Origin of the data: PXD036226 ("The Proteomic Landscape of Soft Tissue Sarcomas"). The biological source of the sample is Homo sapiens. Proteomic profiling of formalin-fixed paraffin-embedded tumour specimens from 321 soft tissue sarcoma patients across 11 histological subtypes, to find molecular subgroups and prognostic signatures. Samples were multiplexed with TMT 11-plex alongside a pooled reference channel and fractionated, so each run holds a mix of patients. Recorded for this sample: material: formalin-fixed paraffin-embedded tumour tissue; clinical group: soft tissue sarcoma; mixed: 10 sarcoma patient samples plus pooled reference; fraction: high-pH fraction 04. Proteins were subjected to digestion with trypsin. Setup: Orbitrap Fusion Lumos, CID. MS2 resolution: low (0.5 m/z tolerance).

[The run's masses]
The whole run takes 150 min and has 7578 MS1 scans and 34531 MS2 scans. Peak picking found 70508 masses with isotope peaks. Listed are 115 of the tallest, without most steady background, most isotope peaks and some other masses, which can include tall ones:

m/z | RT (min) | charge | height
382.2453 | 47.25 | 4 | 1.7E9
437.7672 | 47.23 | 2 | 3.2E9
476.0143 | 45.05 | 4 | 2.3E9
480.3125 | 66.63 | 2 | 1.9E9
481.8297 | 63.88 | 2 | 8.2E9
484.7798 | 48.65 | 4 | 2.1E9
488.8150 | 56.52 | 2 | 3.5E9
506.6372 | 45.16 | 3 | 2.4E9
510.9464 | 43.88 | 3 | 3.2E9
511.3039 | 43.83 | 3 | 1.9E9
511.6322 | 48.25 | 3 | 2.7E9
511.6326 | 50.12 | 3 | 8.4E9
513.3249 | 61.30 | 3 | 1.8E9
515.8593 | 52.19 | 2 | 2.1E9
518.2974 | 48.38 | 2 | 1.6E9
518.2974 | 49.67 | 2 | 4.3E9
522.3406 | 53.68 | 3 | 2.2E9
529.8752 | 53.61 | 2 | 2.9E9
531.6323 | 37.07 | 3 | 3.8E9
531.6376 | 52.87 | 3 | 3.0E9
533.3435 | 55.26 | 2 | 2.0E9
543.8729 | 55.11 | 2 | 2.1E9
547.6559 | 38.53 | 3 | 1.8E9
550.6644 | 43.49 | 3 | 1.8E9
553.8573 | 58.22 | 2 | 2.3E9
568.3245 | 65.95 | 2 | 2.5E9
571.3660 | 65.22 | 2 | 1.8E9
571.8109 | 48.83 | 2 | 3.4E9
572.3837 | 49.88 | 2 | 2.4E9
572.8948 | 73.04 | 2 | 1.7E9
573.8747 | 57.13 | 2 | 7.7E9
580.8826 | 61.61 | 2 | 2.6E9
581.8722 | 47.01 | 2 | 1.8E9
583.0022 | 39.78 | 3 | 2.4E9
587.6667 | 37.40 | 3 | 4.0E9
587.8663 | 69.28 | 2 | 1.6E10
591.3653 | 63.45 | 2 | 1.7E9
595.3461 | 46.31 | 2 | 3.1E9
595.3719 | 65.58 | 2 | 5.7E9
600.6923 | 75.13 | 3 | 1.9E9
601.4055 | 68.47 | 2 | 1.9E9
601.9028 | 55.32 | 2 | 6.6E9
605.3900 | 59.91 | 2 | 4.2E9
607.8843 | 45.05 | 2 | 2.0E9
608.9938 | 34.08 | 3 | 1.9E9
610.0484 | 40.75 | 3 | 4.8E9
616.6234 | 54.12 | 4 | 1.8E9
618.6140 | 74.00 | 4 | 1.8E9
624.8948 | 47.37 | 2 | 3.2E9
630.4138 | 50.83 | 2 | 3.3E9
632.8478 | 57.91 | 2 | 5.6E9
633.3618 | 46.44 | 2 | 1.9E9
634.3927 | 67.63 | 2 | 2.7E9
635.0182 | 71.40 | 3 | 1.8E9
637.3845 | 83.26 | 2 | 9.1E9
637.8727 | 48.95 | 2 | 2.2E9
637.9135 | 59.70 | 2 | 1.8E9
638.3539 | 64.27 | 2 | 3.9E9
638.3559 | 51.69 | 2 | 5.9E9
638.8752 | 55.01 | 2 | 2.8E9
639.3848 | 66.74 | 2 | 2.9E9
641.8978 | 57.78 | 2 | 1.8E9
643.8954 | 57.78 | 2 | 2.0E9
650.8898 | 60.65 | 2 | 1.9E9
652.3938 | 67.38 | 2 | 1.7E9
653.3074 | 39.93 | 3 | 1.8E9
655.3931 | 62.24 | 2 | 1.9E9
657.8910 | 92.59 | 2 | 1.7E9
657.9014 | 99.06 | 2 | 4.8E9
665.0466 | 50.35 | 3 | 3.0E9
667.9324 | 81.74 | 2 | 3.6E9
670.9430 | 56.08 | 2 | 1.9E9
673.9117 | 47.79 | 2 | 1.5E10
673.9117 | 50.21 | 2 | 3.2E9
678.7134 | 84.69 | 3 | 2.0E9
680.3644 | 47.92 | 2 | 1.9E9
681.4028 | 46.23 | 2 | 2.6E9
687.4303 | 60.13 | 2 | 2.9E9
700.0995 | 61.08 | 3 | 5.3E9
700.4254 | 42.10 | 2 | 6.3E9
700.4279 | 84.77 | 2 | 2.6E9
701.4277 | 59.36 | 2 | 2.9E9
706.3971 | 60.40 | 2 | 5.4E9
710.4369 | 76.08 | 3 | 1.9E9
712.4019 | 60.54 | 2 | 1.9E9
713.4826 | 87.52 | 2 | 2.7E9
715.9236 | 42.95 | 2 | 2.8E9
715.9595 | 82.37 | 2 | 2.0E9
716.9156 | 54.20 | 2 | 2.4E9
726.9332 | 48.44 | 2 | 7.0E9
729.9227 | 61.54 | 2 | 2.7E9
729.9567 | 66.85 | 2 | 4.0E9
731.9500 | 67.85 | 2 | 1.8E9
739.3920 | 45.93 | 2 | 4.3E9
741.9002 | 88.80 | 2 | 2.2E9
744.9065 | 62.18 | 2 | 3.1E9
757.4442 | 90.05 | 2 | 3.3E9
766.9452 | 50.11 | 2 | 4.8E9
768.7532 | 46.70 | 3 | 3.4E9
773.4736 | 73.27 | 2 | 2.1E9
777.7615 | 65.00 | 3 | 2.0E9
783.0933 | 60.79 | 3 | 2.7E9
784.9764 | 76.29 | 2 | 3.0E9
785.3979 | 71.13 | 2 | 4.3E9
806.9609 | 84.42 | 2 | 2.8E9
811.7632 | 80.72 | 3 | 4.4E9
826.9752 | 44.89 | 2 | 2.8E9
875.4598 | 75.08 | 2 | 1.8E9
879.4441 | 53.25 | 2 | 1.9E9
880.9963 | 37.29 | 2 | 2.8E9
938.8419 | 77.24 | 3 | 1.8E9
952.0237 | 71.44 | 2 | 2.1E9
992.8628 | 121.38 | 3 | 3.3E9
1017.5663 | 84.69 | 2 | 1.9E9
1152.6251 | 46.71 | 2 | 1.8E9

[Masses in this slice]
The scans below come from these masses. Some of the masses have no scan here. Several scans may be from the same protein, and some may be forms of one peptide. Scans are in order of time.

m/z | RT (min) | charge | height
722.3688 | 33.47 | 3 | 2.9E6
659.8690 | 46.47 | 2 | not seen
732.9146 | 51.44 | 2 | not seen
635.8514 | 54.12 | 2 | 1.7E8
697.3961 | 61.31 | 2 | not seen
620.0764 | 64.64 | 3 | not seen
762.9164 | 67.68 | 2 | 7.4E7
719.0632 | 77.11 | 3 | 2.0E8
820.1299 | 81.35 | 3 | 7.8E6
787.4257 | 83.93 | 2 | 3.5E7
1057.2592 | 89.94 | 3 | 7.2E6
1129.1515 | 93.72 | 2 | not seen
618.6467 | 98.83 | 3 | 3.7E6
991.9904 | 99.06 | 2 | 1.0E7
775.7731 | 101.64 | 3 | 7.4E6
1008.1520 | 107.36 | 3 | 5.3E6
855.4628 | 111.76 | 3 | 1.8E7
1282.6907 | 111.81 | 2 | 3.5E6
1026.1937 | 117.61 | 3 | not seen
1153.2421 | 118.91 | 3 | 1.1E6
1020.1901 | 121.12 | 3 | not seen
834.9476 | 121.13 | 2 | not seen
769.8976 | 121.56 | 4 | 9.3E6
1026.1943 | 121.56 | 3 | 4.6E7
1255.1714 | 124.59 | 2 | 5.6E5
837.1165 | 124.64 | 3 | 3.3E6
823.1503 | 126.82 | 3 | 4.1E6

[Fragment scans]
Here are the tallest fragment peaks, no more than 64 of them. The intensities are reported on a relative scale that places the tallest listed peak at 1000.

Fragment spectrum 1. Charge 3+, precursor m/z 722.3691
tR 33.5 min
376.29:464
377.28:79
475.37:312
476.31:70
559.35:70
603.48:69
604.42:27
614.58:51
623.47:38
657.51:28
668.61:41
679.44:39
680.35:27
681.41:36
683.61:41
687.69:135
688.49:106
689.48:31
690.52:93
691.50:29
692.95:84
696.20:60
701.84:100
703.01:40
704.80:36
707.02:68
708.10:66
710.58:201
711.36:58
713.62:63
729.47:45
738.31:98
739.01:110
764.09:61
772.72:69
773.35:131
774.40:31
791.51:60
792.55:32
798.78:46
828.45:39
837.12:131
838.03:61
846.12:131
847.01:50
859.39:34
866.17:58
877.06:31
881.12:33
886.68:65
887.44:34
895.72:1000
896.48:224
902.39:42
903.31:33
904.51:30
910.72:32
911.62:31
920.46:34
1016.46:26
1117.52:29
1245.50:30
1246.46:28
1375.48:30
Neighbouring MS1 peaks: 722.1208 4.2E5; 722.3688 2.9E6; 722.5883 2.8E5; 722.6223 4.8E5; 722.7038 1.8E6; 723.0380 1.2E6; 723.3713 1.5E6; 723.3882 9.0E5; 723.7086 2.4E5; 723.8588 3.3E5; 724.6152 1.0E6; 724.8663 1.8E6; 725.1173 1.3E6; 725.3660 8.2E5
Assignments: {"y_1": 376.29, "y_2": 475.37, "y_3": 603.48, "y_4": 690.52, "y_5": 791.51, "y_6": 920.46, "b_5": 773.35, "b_6": 902.39, "b_7": 1016.46, "b_8": 1117.52, "b_8++": 559.35, "b_9": 1245.50, "b_11++": 738.31, "b_13++": 846.12, "b_14++": 895.72, "b_13-H2O++": 837.12, "b_10++ or y_10-H2O++": 687.69, "y_1 isotope": 377.28, "y_2 isotope": 476.31, "y_3 isotope": 604.42, "y_4 isotope": 691.50, "b_5 isotope": 774.40, "y_5 isotope": 792.55, "b_9 isotope": 1246.46}
Top hit: (+229.16)-GQNDEENTQETSQVK(+229.16)
Conf.: very strong, 99%
Close rivals: none
Protein: ADP-ribose glycohydrolase MACROD2 (MACROD2, A1Z1Q3)

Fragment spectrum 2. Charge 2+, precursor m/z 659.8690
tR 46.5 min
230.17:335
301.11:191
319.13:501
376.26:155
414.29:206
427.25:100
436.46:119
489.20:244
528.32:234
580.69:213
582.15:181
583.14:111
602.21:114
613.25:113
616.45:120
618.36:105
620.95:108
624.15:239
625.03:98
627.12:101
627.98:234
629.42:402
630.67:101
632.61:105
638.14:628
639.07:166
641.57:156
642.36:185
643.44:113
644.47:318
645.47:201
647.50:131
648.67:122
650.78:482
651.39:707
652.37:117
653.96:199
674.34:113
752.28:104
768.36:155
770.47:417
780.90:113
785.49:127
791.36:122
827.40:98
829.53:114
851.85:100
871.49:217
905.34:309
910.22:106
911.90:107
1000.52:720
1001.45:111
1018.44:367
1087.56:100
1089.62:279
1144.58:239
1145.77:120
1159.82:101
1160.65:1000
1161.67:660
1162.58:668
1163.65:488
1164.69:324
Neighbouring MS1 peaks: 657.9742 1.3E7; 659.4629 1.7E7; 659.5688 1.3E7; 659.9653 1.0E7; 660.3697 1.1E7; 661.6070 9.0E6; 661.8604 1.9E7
Assignments: {"y_3": 319.13, "y_7": 791.36, "y_8": 905.34, "y_9": 1018.44, "b_2": 414.29, "b_3": 528.32, "b_5": 770.47, "b_6": 871.49, "b_7": 1000.52, "b_8": 1087.56, "b_9": 1144.58, "b_1 or y_3-H2O": 301.11, "prec-H2O++": 650.78, "b_9 isotope": 1145.77}
Top hit: (+229.16)-ALNEITESGR
Conf.: very strong, 99%
Close rivals: none
Protein: Integrin beta-2 (ITGB2, P05107)

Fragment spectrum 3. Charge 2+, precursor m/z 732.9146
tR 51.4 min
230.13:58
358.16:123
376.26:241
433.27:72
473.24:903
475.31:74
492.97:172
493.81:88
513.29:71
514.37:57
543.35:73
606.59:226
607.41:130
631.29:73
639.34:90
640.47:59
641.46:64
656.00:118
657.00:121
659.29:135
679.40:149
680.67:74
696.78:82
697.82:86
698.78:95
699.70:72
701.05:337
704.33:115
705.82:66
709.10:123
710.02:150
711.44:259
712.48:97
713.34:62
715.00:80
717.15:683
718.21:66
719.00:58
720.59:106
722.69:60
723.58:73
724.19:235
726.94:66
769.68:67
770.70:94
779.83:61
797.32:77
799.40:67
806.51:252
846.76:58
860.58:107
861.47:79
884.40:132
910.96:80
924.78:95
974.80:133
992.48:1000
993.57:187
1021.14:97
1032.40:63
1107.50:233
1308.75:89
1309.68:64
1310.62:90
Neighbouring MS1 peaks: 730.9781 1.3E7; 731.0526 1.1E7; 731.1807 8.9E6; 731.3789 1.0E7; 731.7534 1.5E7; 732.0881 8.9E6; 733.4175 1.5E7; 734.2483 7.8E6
Assignments: {"y_1": 376.26, "y_2": 433.27, "y_5": 806.51, "y_7": 992.48, "y_8": 1107.50, "b_1": 358.16, "b_2": 473.24, "b_4": 659.29, "b_7": 1032.40, "b_3-NH3": 513.29, "a_4": 631.29, "prec-H2O++": 724.19, "y_7 isotope": 993.57}
Top hit: (+229.16)-QN(+0.98)GEPYIGK(+229.16)
Conf.: very strong, 99%
Close rivals: none
Protein: Cartilage intermediate layer protein 1 (CILP, O75339)

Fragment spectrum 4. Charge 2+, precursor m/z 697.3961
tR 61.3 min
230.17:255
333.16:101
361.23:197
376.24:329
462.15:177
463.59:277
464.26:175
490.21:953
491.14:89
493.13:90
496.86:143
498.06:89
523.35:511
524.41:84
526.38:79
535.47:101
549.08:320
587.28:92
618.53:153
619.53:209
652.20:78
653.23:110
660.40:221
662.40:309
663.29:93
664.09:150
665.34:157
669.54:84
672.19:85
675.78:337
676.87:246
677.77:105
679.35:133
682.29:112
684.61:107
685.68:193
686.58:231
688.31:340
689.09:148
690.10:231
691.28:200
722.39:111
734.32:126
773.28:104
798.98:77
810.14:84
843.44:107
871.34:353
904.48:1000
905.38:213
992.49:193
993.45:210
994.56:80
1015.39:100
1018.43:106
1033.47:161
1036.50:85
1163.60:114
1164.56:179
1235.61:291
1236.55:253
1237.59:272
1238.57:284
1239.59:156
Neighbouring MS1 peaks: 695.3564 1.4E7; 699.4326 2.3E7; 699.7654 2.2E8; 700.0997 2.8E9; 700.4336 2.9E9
Assignments: {"y_1": 376.24, "y_2": 523.35, "y_3": 660.40, "y_5": 904.48, "y_6": 1033.47, "b_1": 361.23, "b_2": 490.21, "b_3": 587.28, "b_4": 734.32, "b_5": 871.34, "b_6": 1018.43, "a_1": 333.16, "a_2": 462.15, "a_5": 843.44, "prec-H2O++": 688.31, "b_2 isotope": 491.14, "y_2 isotope": 524.41, "y_5 isotope": 905.38}
Top hit: (+229.16)-MEPFHFK(+229.16)
Conf.: very strong, 99%
Close rivals: none
Protein: Plasma protease C1 inhibitor (SERPING1, P05155)

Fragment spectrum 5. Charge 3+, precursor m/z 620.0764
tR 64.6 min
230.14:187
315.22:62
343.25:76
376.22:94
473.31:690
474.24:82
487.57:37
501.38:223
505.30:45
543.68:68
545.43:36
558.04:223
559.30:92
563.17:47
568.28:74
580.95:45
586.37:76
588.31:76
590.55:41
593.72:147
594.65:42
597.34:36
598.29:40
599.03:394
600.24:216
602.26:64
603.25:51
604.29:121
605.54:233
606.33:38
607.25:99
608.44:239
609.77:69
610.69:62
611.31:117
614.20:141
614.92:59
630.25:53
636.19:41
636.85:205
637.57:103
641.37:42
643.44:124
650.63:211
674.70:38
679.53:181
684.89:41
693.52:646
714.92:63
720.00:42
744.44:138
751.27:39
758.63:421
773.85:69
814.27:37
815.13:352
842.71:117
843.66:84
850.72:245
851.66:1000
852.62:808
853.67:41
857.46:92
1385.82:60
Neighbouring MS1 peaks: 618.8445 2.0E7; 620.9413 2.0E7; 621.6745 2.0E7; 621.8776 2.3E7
Assignments: no assignments
Top hit: not identified

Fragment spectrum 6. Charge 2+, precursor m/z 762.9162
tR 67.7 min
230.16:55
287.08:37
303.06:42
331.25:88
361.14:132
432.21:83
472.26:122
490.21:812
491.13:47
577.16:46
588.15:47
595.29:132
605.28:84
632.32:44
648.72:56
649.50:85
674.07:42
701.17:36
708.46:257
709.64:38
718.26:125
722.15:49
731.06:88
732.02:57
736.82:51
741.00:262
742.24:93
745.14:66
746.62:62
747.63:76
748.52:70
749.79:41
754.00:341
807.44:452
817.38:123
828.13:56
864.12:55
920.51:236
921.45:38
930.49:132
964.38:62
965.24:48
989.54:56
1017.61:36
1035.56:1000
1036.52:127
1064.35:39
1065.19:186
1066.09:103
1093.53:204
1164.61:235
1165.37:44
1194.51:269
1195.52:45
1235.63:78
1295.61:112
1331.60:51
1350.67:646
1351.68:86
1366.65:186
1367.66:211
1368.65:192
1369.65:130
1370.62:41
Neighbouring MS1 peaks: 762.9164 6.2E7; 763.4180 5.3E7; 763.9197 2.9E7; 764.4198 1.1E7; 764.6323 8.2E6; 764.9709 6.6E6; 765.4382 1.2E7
Assignments: {"y_3": 361.14, "y_4": 490.21, "y_5": 605.28, "y_6": 718.26, "y_7": 817.38, "y_8": 930.49, "y_9": 1093.53, "y_10": 1194.51, "b_1": 331.25, "b_2": 432.21, "b_3": 595.29, "b_4": 708.46, "b_5": 807.44, "b_6": 920.51, "b_7": 1035.56, "b_8": 1164.61, "b_9": 1235.63, "b_10": 1350.67, "y_4-H2O": 472.26, "y_5-NH3": 588.15, "b_3-H2O": 577.16, "b_7-H2O": 1017.61, "prec-H2O++": 754.00, "y_4 isotope": 491.13, "b_4 isotope": 709.64, "b_6 isotope": 921.45, "b_7 isotope": 1036.52, "y_10 isotope": 1195.52, "b_10 isotope": 1351.68}
Top hit: (+229.16)-TTYLVLDEADR
Conf.: very strong, 99%
Close rivals: none
Protein: Probable ATP-dependent RNA helicase DDX5 (DDX5, P17844)

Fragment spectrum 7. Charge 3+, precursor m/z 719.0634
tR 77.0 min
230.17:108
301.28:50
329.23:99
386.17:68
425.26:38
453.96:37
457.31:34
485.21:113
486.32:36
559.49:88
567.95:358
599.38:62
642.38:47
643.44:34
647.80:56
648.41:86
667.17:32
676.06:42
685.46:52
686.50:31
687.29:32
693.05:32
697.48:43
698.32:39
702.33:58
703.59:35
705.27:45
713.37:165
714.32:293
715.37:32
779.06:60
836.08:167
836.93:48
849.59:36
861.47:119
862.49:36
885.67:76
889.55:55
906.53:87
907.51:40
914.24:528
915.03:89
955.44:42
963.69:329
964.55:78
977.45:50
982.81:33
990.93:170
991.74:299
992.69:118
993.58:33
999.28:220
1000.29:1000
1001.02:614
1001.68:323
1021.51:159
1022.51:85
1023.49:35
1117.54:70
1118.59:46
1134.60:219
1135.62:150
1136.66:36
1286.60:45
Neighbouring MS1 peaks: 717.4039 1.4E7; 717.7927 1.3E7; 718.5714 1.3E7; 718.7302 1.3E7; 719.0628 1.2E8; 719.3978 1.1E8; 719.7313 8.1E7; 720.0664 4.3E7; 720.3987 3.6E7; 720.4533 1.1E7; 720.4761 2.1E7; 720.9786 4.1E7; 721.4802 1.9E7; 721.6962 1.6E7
Assignments: {"y_4": 702.33, "y_5": 849.59, "y_5++": 425.26, "y_6": 906.53, "y_8": 1134.60, "y_8++": 567.95, "y_9++": 647.80, "y_11++": 779.06, "y_12++": 836.08, "y_14++": 914.24, "b_1": 329.23, "b_2": 386.17, "b_3": 485.21, "b_4": 599.38, "b_5": 714.32, "b_6": 861.47, "b_7": 1021.51, "y_4-NH3": 685.46, "y_6-NH3": 889.55, "a_1": 301.28, "a_3": 457.31, "y_8-NH3++ or b_8++": 559.49, "b_3 isotope": 486.32, "b_5 isotope": 715.37, "b_6 isotope": 862.49, "y_6 isotope": 907.51, "b_7 isotope": 1022.51, "y_8 isotope": 1135.62}
Top hit: (+229.16)-VGVNDFC(+57.02)PMGFGVK(+229.16)R(+14.02)
Conf.: moderate, 70%
Close rivals: none
Protein: Biglycan (BGN, P21810), if the peptide is right

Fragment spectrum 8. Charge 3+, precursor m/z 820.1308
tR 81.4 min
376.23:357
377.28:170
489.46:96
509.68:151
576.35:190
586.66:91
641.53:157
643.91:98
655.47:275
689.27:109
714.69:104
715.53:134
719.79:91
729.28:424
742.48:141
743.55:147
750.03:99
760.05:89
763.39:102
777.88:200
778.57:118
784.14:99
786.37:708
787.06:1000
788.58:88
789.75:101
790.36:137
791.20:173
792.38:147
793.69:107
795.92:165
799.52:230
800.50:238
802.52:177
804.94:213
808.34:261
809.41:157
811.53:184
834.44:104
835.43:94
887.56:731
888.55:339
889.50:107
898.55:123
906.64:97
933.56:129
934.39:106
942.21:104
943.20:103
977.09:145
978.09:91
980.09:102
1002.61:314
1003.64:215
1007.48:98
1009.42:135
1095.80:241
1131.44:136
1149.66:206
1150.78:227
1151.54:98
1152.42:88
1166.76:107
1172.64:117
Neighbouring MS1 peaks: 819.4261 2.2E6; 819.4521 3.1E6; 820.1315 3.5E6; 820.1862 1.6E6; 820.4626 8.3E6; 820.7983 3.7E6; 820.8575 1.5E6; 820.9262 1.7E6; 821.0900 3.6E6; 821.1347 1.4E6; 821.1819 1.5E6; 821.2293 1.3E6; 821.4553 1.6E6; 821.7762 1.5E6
Assignments: {"y_1": 376.23, "y_2": 489.46, "y_3": 576.35, "y_6": 887.56, "y_7": 1002.61, "y_8": 1149.66, "y_9++": 643.91, "b_6": 742.48, "b_7": 799.52, "b_8": 898.55, "b_10": 1172.64, "b_11++": 655.47, "b_12++": 729.28, "b_13++": 786.37, "b_16++": 942.21, "y_6 isotope": 888.55, "y_7 isotope": 1003.64}
Top hit: (+229.16)-AGASIIGVNC(+57.02)HFDPTISLK(+229.16)
Conf.: very strong, 99%
Close rivals: none
Protein: Betaine--homocysteine S-methyltransferase 1 (BHMT, Q93088)

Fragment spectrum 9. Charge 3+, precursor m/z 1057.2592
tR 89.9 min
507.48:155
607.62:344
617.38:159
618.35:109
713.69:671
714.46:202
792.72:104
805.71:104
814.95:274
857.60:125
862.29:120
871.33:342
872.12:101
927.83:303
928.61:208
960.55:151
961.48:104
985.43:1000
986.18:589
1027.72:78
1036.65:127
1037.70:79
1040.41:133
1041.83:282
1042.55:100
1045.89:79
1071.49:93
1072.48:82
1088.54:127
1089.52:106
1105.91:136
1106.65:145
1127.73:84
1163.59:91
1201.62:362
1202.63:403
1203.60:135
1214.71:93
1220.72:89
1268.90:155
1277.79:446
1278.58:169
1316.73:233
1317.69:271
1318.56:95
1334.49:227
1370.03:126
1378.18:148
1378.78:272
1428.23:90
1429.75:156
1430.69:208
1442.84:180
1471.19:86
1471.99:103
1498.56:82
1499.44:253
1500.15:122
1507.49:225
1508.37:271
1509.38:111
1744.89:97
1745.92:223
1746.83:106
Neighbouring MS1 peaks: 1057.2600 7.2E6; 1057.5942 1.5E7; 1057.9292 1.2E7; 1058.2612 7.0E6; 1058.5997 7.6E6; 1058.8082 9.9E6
Assignments: {"y_5": 617.38, "y_8": 960.55, "y_9": 1088.54, "y_10": 1201.62, "y_11": 1316.73, "y_12": 1429.75, "y_15": 1744.89, "y_22++": 1378.18, "b_5++": 507.48, "b_7++": 607.62, "b_9++": 713.69, "b_12++": 871.33, "b_13++": 927.83, "b_14++": 985.43, "b_15++": 1041.83, "b_16++": 1105.91, "b_23++": 1498.56, "y_9-NH3": 1071.49, "y_8 isotope": 961.48, "y_9 isotope": 1089.52}
Top hit: (+229.16)-SVPK(+229.16)E(+14.02)ISPDTTLLDLQNNDISELR
Conf.: moderate, 65%
Close rivals: (+229.16)-SVPK(+229.16)EISPD(+14.02)TTLLDLQNNDISELR - very weak, 20%
Positional isomers that this scan does not fully resolve.
Protein: Biglycan (BGN, P21810)

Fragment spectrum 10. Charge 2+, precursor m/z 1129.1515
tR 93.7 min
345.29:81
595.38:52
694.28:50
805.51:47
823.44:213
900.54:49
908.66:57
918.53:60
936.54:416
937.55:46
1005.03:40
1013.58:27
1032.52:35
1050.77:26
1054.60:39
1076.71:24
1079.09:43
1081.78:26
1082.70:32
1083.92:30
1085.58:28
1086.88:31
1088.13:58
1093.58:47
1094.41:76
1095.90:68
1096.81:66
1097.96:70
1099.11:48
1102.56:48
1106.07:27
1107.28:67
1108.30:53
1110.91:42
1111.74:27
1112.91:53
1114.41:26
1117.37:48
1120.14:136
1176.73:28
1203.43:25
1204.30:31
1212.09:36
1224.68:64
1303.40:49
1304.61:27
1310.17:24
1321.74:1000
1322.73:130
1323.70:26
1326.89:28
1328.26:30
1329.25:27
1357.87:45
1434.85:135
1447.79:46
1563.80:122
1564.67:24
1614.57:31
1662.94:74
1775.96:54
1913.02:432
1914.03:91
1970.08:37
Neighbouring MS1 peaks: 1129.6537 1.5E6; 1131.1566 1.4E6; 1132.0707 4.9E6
Assignments: {"y_8": 900.54, "y_9": 1013.58, "y_11": 1224.68, "y_12": 1321.74, "y_13": 1434.85, "y_14": 1563.80, "y_15": 1662.94, "y_16": 1775.96, "y_17": 1913.02, "b_1": 345.29, "b_3": 595.38, "b_4": 694.28, "b_5": 823.44, "b_6": 936.54, "b_10": 1357.87, "b_16": 1970.08, "b_5-H2O": 805.51, "b_6-H2O": 918.53, "a_6": 908.66, "a_8": 1102.56, "prec-H2O++": 1120.14, "b_6 isotope": 937.55, "y_12 isotope": 1322.73, "y_14 isotope": 1564.67, "y_17 isotope": 1914.03}
Top hit: (+229.16)-N(+0.98)HLVEIPPNLPSSLVELR
Conf.: very strong, 98%
Close rivals: none
Protein: Biglycan (BGN, P21810)

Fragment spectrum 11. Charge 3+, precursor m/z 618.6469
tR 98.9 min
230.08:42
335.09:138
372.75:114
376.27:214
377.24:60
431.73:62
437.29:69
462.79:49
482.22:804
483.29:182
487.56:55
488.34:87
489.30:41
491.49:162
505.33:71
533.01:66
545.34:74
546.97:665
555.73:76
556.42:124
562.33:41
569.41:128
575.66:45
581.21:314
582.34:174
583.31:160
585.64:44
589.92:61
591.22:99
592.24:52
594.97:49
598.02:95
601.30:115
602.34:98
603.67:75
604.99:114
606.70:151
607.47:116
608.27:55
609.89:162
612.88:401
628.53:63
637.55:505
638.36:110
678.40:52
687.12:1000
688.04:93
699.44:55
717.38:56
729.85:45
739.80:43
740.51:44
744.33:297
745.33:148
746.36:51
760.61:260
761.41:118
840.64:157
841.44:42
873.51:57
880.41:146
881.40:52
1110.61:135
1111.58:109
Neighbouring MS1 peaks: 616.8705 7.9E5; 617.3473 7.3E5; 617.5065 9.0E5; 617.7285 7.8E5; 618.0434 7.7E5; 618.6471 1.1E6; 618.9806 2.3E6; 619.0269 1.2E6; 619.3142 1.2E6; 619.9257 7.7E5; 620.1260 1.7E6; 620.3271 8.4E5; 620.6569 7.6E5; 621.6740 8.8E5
Assignments: {"y_2": 335.09, "y_3": 482.22, "y_4": 581.21, "y_5": 744.33, "y_5++": 372.75, "y_6": 873.51, "y_6++": 437.29, "y_8++": 569.41, "b_4": 717.38, "b_5": 880.41, "b_6++": 491.49, "b_7": 1110.61, "b_7++": 555.73, "b_8++": 637.55, "b_9++": 687.12, "b_10++": 760.61, "b_11++": 840.64, "b_4-H2O": 699.44, "b_7-H2O++": 546.97, "y_3 isotope": 483.29, "y_5 isotope": 745.33, "b_5 isotope": 881.40, "b_7 isotope": 1111.58}
Top hit: (+229.16)-IWTSYTEYVFC(+57.02)R
Conf.: very strong, 99%
Close rivals: none
Protein: BTB/POZ domain-containing protein KCTD12 (KCTD12, Q96CX2)

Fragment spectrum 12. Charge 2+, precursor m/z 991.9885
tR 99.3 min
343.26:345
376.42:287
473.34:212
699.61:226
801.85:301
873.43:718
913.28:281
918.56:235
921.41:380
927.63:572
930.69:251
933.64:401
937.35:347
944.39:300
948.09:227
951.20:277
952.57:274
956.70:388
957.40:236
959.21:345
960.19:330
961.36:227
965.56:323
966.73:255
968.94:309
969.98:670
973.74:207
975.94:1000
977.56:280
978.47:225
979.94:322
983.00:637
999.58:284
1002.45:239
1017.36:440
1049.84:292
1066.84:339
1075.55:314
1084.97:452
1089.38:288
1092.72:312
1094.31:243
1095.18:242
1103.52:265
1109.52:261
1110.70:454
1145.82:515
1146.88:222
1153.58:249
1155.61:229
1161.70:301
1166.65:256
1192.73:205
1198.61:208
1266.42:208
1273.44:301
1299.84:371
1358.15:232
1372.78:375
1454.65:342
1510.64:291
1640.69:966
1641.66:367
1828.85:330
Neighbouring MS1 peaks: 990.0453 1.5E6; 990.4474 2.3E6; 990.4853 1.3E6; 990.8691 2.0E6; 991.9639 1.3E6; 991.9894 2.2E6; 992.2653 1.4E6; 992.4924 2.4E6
Relative to scan 11, the neutral mass is about 129.04 Da heavier. The peaks in common include that scan's b_7. Moved by the same mass: scan 11's y_5 to 873.43 (y_6 here), y_6 to 1002.45 (y_7 here).
Assignments: {"y_6": 873.43, "y_7": 1002.45, "y_8": 1103.52, "y_9": 1266.42, "y_11": 1454.65, "y_12": 1640.69, "b_1": 343.26, "b_7": 1110.70, "b_9": 1372.78, "b_12++": 918.56, "prec-H2O++": 983.00, "y_12 isotope": 1641.66}
Top hit: (+229.16)-IWTSYTEYVFC(+57.02)RE
Conf.: very strong, 99%
Close rivals: none
Protein: BTB/POZ domain-containing protein KCTD12 (KCTD12, Q96CX2)

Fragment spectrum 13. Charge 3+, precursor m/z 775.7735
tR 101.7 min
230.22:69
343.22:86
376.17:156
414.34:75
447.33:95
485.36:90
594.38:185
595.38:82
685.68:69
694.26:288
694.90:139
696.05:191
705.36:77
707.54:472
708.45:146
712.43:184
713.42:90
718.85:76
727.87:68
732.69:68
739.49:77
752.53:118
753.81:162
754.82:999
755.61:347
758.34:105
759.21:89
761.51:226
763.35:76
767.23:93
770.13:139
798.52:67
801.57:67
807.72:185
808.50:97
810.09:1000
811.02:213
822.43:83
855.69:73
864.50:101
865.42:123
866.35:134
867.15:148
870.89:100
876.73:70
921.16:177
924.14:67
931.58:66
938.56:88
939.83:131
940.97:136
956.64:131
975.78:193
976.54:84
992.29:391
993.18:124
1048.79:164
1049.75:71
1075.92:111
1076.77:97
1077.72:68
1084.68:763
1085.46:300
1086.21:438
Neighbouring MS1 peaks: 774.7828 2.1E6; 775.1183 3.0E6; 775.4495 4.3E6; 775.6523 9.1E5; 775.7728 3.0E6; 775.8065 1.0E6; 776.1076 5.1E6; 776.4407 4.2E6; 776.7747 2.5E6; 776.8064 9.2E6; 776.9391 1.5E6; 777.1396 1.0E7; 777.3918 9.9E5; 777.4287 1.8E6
Assignments: {"y_1": 376.17, "y_2": 447.33, "y_3": 594.38, "y_4": 707.54, "y_13++": 807.72, "y_14++": 864.50, "y_15++": 921.16, "y_16++": 956.64, "y_17++": 992.29, "b_1": 343.22, "b_2": 414.34, "b_3": 485.36, "b_5": 712.43, "b_7": 938.56, "b_14++": 810.09, "b_15++": 866.35, "b_16++": 939.83, "b_17++": 975.78, "y_13-H2O++": 798.52, "prec-H2O+++": 770.13, "y_3 isotope": 595.38, "y_4 isotope": 708.45, "b_5 isotope": 713.42}
Top hit: (+229.16)-LAALNPESNTAGLDIFAK(+229.16) with a sodium ion in place of a proton (+21.982 Da) (unlocalised)
Conf.: strong, 90%
Close rivals: none
Protein: Chloride intracellular channel protein 1 (CLIC1, O00299)

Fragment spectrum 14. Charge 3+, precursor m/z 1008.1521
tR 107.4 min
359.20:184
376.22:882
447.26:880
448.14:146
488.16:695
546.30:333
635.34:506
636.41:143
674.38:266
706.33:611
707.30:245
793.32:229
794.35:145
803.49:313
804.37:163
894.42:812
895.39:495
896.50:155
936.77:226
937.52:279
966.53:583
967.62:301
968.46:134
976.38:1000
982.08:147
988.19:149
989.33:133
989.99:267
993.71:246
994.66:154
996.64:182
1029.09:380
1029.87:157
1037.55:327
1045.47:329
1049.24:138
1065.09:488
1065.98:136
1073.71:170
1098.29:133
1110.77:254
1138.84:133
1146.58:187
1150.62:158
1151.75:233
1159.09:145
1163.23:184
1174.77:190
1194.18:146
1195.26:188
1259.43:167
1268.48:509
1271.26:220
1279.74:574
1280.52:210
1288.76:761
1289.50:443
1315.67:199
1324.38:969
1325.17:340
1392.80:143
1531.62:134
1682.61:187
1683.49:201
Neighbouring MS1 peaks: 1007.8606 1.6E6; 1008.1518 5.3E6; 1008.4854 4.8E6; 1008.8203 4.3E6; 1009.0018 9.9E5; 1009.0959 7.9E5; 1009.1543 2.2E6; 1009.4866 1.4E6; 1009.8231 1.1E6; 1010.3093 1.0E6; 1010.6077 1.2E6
Assignments: {"y_1": 376.22, "y_2": 447.26, "y_3": 546.30, "y_4": 674.38, "y_5": 803.49, "y_6": 966.53, "y_7": 1037.55, "y_8": 1150.62, "y_9": 1279.74, "y_10": 1392.80, "y_15++": 989.99, "y_16++": 1065.09, "y_18++": 1159.09, "y_20++": 1268.48, "b_1": 359.20, "b_2": 488.16, "b_3": 635.34, "b_4": 706.33, "b_5": 793.32, "b_6": 894.42, "b_7": 1045.47, "b_14++": 936.77, "b_15++": 993.71, "b_16++": 1029.09, "b_17++": 1110.77, "b_20++": 1288.76, "b_21++": 1324.38, "y_2 isotope": 448.14, "b_3 isotope": 636.41, "b_4 isotope": 707.30, "b_5 isotope": 794.35, "y_5 isotope": 804.37, "b_6 isotope": 895.39, "y_6 isotope": 967.62}
Top hit: (+229.16)-EEFASTC(+47.98)PDDEEIELAYEQVAK(+229.16)
Conf.: strong, 90%
Close rivals: none
Protein: Chloride intracellular channel protein 1 (CLIC1, O00299)

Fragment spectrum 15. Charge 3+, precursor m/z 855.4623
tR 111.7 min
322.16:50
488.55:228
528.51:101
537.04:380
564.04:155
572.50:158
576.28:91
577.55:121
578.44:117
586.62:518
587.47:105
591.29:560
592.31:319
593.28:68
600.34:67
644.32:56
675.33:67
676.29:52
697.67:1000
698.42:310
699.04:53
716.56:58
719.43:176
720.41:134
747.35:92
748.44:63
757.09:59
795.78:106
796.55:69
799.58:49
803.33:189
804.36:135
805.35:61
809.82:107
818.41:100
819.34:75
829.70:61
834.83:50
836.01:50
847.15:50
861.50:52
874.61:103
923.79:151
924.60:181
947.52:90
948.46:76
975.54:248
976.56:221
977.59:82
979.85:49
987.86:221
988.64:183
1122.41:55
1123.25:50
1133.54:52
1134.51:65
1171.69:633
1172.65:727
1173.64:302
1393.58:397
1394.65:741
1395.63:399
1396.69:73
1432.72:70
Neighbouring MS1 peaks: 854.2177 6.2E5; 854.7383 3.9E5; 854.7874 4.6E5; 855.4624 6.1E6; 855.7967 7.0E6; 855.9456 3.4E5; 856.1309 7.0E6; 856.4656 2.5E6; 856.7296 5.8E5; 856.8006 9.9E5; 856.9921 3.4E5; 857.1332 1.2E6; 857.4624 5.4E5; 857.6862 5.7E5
Assignments: {"y_2": 322.16, "y_5": 591.29, "y_6": 719.43, "y_7": 818.41, "y_8": 947.52, "y_9": 1133.54, "y_11": 1393.58, "y_11++": 697.67, "y_13++": 795.78, "b_4": 600.34, "b_6": 861.50, "b_7": 975.54, "b_8++": 537.04, "b_9": 1171.69, "b_11++": 716.56, "b_12++": 809.82, "b_14++": 923.79, "b_15++": 987.86, "y_12++ or b_5": 747.35}
Top hit: (+229.16)-GISLFNNPVPYWEVQPATFR
Conf.: very strong, 99%
Close rivals: none
Protein: Biglycan (BGN, P21810)

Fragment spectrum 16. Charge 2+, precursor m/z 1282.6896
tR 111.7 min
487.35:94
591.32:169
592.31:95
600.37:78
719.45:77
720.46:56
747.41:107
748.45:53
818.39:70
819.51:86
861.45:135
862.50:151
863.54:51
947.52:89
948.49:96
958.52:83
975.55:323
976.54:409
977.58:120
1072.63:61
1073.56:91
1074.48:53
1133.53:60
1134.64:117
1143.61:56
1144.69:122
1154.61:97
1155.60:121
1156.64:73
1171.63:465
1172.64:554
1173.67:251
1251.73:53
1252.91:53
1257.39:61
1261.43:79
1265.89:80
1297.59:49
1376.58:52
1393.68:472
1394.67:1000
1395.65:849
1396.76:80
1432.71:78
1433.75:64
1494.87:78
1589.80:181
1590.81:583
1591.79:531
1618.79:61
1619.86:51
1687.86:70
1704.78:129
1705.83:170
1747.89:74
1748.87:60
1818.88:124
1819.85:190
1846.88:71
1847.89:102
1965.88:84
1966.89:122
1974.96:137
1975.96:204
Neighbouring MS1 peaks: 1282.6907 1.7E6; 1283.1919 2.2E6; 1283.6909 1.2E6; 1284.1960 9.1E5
Same neutral mass as scan 15, at another charge and at about the same time. Shared peaks include that scan's b_6, b_7, b_9, y_5, y_7, y_8, y_9 and y_11.
Assignments: {"y_5": 591.32, "y_7": 818.39, "y_8": 947.52, "y_9": 1133.53, "y_11": 1393.68, "y_13": 1589.80, "b_3": 487.35, "b_4": 600.37, "b_5": 747.41, "b_6": 861.45, "b_7": 975.55, "b_8": 1072.63, "b_9": 1171.63, "y_11-NH3": 1376.58, "b_7-NH3": 958.52, "b_9-NH3": 1154.61, "b_10-NH3": 1251.73, "a_9": 1143.61, "b_5 isotope": 748.45}
Top hit: (+229.16)-GISLFNNPVPYWEVQPATFR
Conf.: very strong, 99%
Close rivals: none
Protein: Biglycan (BGN, P21810)

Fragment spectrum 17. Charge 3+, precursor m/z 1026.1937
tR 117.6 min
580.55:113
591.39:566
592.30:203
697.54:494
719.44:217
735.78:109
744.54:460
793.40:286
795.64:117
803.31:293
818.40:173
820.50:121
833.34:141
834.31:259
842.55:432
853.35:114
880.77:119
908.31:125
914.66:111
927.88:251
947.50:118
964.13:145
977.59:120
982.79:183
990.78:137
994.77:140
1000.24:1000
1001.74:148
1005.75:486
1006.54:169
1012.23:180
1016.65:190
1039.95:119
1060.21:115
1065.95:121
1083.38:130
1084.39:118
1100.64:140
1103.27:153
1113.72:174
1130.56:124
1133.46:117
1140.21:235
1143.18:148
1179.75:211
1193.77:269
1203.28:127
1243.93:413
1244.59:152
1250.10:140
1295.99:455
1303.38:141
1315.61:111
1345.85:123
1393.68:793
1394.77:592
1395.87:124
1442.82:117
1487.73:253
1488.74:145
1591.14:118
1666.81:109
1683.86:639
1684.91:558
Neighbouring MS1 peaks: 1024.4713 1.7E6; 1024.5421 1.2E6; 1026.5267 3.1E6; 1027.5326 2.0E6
Assignments: {"y_5": 591.39, "y_6": 719.44, "y_7": 818.40, "y_8": 947.50, "y_9": 1133.46, "y_11": 1393.68, "y_11++": 697.54, "y_13++": 795.64, "y_18++": 1083.38, "b_11": 1487.73, "b_11++": 744.54, "b_13": 1683.86, "b_13++": 842.55, "b_18++": 1179.75, "b_19++": 1243.93, "b_23-H2O++": 1442.82, "y_5 isotope": 592.30, "y_11 isotope": 1394.77, "b_11 isotope": 1488.74, "b_13 isotope": 1684.91}
Top hit: (+229.16)-AYYN(+0.98)GISLFNNPVPYWEVQPATFR
Conf.: weak, 45%
Close rivals: (+229.16)-AYYNGISLFNN(+0.98)PVPYWEVQPATFR - very weak, 25%; (+229.16)-AYYNGISLFN(+0.98)NPVPYWEVQPATFR - very weak, 15%
Positional isomers that this scan does not fully resolve.
Protein: Biglycan (BGN, P21810)

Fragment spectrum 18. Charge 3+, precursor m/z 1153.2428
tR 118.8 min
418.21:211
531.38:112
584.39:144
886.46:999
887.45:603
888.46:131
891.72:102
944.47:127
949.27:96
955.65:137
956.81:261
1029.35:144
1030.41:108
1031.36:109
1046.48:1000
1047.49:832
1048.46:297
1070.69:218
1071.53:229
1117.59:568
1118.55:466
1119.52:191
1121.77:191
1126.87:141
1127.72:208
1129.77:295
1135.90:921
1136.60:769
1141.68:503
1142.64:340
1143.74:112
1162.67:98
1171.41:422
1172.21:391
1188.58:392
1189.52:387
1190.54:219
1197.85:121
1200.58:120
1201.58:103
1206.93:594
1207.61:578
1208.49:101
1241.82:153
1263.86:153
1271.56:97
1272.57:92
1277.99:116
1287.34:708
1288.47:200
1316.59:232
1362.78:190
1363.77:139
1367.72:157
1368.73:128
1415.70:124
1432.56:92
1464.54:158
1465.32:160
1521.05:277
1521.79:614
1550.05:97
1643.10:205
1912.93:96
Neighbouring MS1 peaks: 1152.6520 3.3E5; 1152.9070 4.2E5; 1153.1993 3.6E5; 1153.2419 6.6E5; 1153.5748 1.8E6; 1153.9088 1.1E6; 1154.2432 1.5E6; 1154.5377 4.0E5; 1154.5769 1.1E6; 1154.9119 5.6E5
Assignments: {"y_3": 418.21, "y_4": 531.38, "y_7": 886.46, "y_8": 1046.48, "y_9": 1117.59, "y_10": 1188.58, "y_12": 1415.70, "b_3": 584.39, "b_7": 955.65, "b_8": 1070.69, "b_9": 1141.68, "b_11": 1367.72, "b_17++": 956.81, "b_20++": 1135.90, "b_21++": 1171.41, "b_22++": 1206.93, "b_26++": 1464.54, "b_27++": 1521.05, "b_20-H2O++": 1126.87, "b_22-H2O++": 1197.85, "y_7 isotope": 887.45, "y_8 isotope": 1047.49, "y_9 isotope": 1118.55, "b_9 isotope": 1142.64, "b_11 isotope": 1368.73}
Top hit: (+229.16)-QLISGNLDAPEGGLDAMMQVAAC(+57.02)PEEIGWR
Conf.: strong, 90%
Close rivals: none
Protein: Integrin beta-2 (ITGB2, P05107)

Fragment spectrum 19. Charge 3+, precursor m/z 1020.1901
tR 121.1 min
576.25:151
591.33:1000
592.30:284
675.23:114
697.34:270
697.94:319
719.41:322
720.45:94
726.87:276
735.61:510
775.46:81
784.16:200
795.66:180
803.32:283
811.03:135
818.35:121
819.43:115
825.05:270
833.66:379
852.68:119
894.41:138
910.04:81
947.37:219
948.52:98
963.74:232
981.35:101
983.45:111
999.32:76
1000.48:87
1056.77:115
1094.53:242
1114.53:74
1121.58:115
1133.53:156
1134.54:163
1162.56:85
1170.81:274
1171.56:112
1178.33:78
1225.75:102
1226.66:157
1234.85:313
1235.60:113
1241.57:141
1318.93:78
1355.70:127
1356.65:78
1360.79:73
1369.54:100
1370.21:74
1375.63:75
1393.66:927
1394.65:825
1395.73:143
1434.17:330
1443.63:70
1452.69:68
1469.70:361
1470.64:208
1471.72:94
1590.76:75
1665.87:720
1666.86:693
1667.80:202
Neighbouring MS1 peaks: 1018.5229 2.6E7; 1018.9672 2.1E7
Relative to scan 15, the neutral mass is about 494.18 Da heavier. The peaks in common include that scan's y_5, y_6, y_7, y_8, y_9, y_11, y_11++ and y_13++. Shifted by that mass, divided by the ion's charge: that scan's b_4 to 1094.53 (b_8 here), b_6 to 1355.70 (b_10 here), b_7 to 1469.70 (b_11 here), b_8++ to 784.16 (b_12++ here), b_9 to 1665.87 (b_13 here).
Assignments: {"y_5": 591.33, "y_6": 719.41, "y_7": 818.35, "y_8": 947.37, "y_9": 1133.53, "y_11": 1393.66, "y_11++": 697.34, "y_13++": 795.66, "y_14++": 852.68, "y_16++": 983.45, "b_6": 894.41, "b_7": 981.35, "b_8": 1094.53, "b_9": 1241.57, "b_10": 1355.70, "b_11": 1469.70, "b_12++": 784.16, "b_13": 1665.87, "b_13++": 833.66, "b_15++": 963.74, "b_16++": 1056.77, "b_18++": 1170.81, "b_19++": 1234.85, "b_21++": 1318.93, "y_11-H2O": 1375.63, "b_11-NH3": 1452.69, "b_19-H2O++": 1225.75, "y_5 isotope": 592.30, "y_6 isotope": 720.45, "y_8 isotope": 948.52, "b_10 isotope": 1356.65, "y_11 isotope": 1394.65, "b_11 isotope": 1470.64, "b_13 isotope": 1666.86}
Top hit: (+229.16)-AYYN(-17.03)GISLFNNPVPYWEVQPATFR
Conf.: moderate, 65%
Close rivals: none
Protein: Biglycan (BGN, P21810), if the peptide is right

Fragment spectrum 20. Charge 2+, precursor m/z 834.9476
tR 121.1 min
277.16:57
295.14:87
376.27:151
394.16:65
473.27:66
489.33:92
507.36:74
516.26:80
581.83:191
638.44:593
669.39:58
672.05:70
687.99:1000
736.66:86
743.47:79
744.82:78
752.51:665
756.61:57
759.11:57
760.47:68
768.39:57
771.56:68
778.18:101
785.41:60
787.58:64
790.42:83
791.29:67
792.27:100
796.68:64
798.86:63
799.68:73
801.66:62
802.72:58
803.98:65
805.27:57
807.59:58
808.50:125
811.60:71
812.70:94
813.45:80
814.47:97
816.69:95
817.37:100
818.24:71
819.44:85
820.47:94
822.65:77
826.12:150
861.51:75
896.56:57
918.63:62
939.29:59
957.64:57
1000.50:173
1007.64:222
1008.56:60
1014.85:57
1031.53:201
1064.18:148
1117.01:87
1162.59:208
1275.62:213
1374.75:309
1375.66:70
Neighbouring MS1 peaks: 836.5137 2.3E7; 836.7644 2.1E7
Assignments: no assignments
Top hit: not identified

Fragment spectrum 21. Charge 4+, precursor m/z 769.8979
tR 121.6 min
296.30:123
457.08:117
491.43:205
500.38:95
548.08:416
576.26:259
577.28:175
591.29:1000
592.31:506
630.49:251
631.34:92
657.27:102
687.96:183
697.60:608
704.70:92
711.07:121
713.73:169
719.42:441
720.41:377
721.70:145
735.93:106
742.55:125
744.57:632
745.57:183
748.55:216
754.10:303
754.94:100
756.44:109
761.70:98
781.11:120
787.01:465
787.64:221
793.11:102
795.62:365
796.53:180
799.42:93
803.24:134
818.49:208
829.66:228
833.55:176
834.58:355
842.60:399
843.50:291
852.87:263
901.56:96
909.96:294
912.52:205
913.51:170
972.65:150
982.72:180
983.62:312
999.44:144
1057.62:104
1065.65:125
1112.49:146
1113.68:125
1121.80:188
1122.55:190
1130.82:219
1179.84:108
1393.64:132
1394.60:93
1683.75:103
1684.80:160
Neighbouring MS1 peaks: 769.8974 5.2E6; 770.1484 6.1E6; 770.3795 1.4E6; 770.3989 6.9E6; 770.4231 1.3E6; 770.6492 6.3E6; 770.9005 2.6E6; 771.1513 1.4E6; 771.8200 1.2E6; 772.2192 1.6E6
Against scan 15, the neutral mass is about 512.20 Da heavier. The peaks in common include that scan's y_5, y_6, y_7, y_11, y_11++ and y_13++. Moved by the same mass, divided by the ion's charge: scan 15's b_4 to 1112.49 (b_8 here), b_8++ to 793.11 (b_12++ here), b_9 to 1683.75 (b_13 here), b_11++ to 972.65 (b_15++ here), b_12++ to 1065.65 (b_16++ here).
Assignments: {"y_5": 591.29, "y_5++": 296.30, "y_6": 719.42, "y_7": 818.49, "y_11": 1393.64, "y_11++": 697.60, "y_13++": 795.62, "y_14++": 852.87, "b_4": 742.55, "b_5": 799.42, "b_6": 912.52, "b_7": 999.44, "b_8": 1112.49, "b_11++": 744.57, "b_12++": 793.11, "b_13": 1683.75, "b_13++": 842.60, "b_15++": 972.65, "b_16++": 1065.65, "b_18++": 1179.84, "b_13-H2O++": 833.55, "y_5 isotope": 592.31, "b_8 isotope": 1113.68, "y_11 isotope": 1394.60}
Top hit: (+229.16)-AYYN(+0.98)GISLFNNPVPYWEVQPATFR
Conf.: strong, 85%
Close rivals: none
Protein: Biglycan (BGN, P21810)

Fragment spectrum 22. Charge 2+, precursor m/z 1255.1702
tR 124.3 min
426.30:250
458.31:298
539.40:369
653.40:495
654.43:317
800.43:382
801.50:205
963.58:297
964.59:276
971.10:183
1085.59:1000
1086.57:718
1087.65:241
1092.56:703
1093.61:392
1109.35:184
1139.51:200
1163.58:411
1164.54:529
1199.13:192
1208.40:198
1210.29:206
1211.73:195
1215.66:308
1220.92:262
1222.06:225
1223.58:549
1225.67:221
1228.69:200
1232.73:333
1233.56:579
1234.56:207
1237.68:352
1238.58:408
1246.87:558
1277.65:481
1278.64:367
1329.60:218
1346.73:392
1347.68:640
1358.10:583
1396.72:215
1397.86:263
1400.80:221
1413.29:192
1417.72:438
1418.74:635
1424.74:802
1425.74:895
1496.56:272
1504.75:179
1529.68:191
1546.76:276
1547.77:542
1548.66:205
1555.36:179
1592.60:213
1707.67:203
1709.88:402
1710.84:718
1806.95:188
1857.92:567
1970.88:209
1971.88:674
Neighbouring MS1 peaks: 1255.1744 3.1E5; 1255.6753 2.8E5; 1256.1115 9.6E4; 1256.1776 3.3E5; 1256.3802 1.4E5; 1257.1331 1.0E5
Assignments: {"y_4": 458.31, "y_10": 1085.59, "y_11": 1232.73, "y_12": 1346.73, "y_13": 1417.72, "y_14": 1546.76, "y_15": 1709.88, "y_17": 1970.88, "b_2": 426.30, "b_3": 539.40, "b_4": 653.40, "b_5": 800.43, "b_6": 963.58, "b_7": 1092.56, "b_8": 1163.58, "b_9": 1277.65, "b_10": 1424.74, "y_12-NH3": 1329.60, "y_14-NH3": 1529.68, "b_11-NH3": 1504.75, "a_10": 1396.72, "b_5 isotope": 801.50, "y_10 isotope": 1086.57, "b_7 isotope": 1093.61, "b_9 isotope": 1278.64, "b_10 isotope": 1425.74}
Top hit: (+229.16)-PVLNFYEANFPANVMDVIAR
Conf.: very strong, 99%
Close rivals: none
Protein: Probable ATP-dependent RNA helicase DDX5 (DDX5, P17844)

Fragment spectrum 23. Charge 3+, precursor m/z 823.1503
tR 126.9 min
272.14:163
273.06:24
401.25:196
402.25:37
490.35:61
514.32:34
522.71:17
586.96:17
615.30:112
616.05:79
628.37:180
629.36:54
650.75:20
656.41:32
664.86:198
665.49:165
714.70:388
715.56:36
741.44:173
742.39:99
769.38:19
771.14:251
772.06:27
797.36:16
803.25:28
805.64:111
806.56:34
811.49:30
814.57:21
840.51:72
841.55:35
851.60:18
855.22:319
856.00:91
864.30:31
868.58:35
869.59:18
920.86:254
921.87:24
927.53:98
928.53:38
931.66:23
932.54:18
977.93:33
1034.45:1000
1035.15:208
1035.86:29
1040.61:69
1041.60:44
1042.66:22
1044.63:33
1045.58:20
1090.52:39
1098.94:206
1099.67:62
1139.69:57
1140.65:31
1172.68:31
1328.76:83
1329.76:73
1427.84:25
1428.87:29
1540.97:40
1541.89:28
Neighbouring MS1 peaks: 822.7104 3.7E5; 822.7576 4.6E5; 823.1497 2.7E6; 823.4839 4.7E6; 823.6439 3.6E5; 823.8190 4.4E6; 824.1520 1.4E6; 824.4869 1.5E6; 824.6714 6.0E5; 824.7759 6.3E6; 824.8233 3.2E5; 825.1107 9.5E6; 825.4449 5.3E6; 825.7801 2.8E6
Assignments: {"y_2": 272.14, "y_3": 401.25, "y_4": 514.32, "y_5": 628.37, "y_6": 741.44, "y_7": 840.51, "y_8": 927.53, "y_9": 1040.61, "y_10": 1139.69, "b_2": 490.35, "b_6": 931.66, "b_7": 1044.63, "b_8": 1172.68, "b_9++": 615.30, "b_10": 1328.76, "b_10++": 664.86, "b_11": 1427.84, "b_11++": 714.70, "b_12": 1540.97, "b_12++": 771.14, "b_13++": 814.57, "b_15++": 920.86, "b_17++": 1034.45, "b_18++": 1098.94, "b_13-H2O++": 805.64, "b_14-H2O++": 855.22, "y_3 isotope": 402.25, "y_5 isotope": 629.36, "y_6 isotope": 742.39, "y_7 isotope": 841.55, "y_8 isotope": 928.53, "b_6 isotope": 932.54, "y_9 isotope": 1041.60, "b_7 isotope": 1045.58, "y_10 isotope": 1140.65, "b_10 isotope": 1329.76, "b_12 isotope": 1541.89}
Top hit: (+229.16)-FLPSEQIQGVVISVINLEPR
Conf.: very strong, 99%
Close rivals: none
Protein: Cartilage intermediate layer protein 1 (CILP, O75339)

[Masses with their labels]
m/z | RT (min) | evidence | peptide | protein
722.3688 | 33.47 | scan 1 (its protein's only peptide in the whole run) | (+229.16)-GQNDEENTQETSQVK(+229.16) | MACROD2 (rests on one peptide)
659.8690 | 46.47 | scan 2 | (+229.16)-ALNEITESGR | ITGB2
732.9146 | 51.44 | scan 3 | (+229.16)-QN(+0.98)GEPYIGK(+229.16) | CILP
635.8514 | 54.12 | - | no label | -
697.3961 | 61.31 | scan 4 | (+229.16)-MEPFHFK(+229.16) | SERPING1
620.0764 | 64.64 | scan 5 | no label | -
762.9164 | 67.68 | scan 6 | (+229.16)-TTYLVLDEADR | DDX5
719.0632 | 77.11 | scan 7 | (+229.16)-VGVNDFC(+57.02)PMGFGVK(+229.16)R(+14.02) (uncertain) | BGN, if the peptide is right
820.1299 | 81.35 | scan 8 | (+229.16)-AGASIIGVNC(+57.02)HFDPTISLK(+229.16) | BHMT
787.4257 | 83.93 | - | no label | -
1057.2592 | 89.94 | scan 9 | (+229.16)-SVPK(+229.16)E(+14.02)ISPDTTLLDLQNNDISELR (site uncertain) | BGN
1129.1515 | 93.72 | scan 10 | (+229.16)-N(+0.98)HLVEIPPNLPSSLVELR | BGN
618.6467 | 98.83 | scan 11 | (+229.16)-IWTSYTEYVFC(+57.02)R | KCTD12
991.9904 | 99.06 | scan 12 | (+229.16)-IWTSYTEYVFC(+57.02)RE | KCTD12
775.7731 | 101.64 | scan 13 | (+229.16)-LAALNPESNTAGLDIFAK(+229.16) and a sodium ion in place of a proton (+21.982 Da), position not fixed by the fragments | CLIC1
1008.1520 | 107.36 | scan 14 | (+229.16)-EEFASTC(+47.98)PDDEEIELAYEQVAK(+229.16) | CLIC1
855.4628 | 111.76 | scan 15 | (+229.16)-GISLFNNPVPYWEVQPATFR | BGN
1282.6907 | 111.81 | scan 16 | (+229.16)-GISLFNNPVPYWEVQPATFR | BGN
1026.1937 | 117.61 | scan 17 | (+229.16)-AYYN(+0.98)GISLFNNPVPYWEVQPATFR (site uncertain) | BGN
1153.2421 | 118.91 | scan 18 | (+229.16)-QLISGNLDAPEGGLDAMMQVAAC(+57.02)PEEIGWR | ITGB2
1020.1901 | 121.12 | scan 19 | (+229.16)-AYYN(-17.03)GISLFNNPVPYWEVQPATFR (uncertain) | BGN, if the peptide is right
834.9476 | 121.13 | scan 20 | no label | -
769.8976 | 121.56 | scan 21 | (+229.16)-AYYN(+0.98)GISLFNNPVPYWEVQPATFR | BGN
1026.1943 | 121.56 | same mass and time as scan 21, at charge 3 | (+229.16)-AYYN(+0.98)GISLFNNPVPYWEVQPATFR | BGN
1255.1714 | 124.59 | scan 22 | (+229.16)-PVLNFYEANFPANVMDVIAR | DDX5
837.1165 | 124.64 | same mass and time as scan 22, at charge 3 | (+229.16)-PVLNFYEANFPANVMDVIAR | DDX5
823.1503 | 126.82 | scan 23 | (+229.16)-FLPSEQIQGVVISVINLEPR | CILP

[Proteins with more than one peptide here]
- Scans 2 and 18: 2 peptides of Integrin beta-2 (ITGB2, P05107). These scans cover residues 156-165 and 224-253 of its 769 residues.
- Scans 3 and 23: 2 peptides of Cartilage intermediate layer protein 1 (CILP, O75339). These scans cover residues 611-619 and 764-783 of its 1184 residues.
- Scans 6 and 22: 2 peptides of Probable ATP-dependent RNA helicase DDX5 (DDX5, P17844). These scans cover residues 92-111 and 242-252 of its 614 residues.
- Scans 9, 10, 15, 16, 17 and 21: 4 peptides of Biglycan (BGN, P21810). These scans cover residues 83-106, 148-165 and 330-353 of its 368 residues. Scans 7 and 19 may belong here too.
- Scans 11 and 12: 2 peptides of BTB/POZ domain-containing protein KCTD12 (KCTD12, Q96CX2). These scans cover residues 313-325 of its 325 residues.
- Scans 13 and 14: 2 peptides of Chloride intracellular channel protein 1 (CLIC1, O00299). These scans cover residues 96-113 and 217-238 of its 241 residues.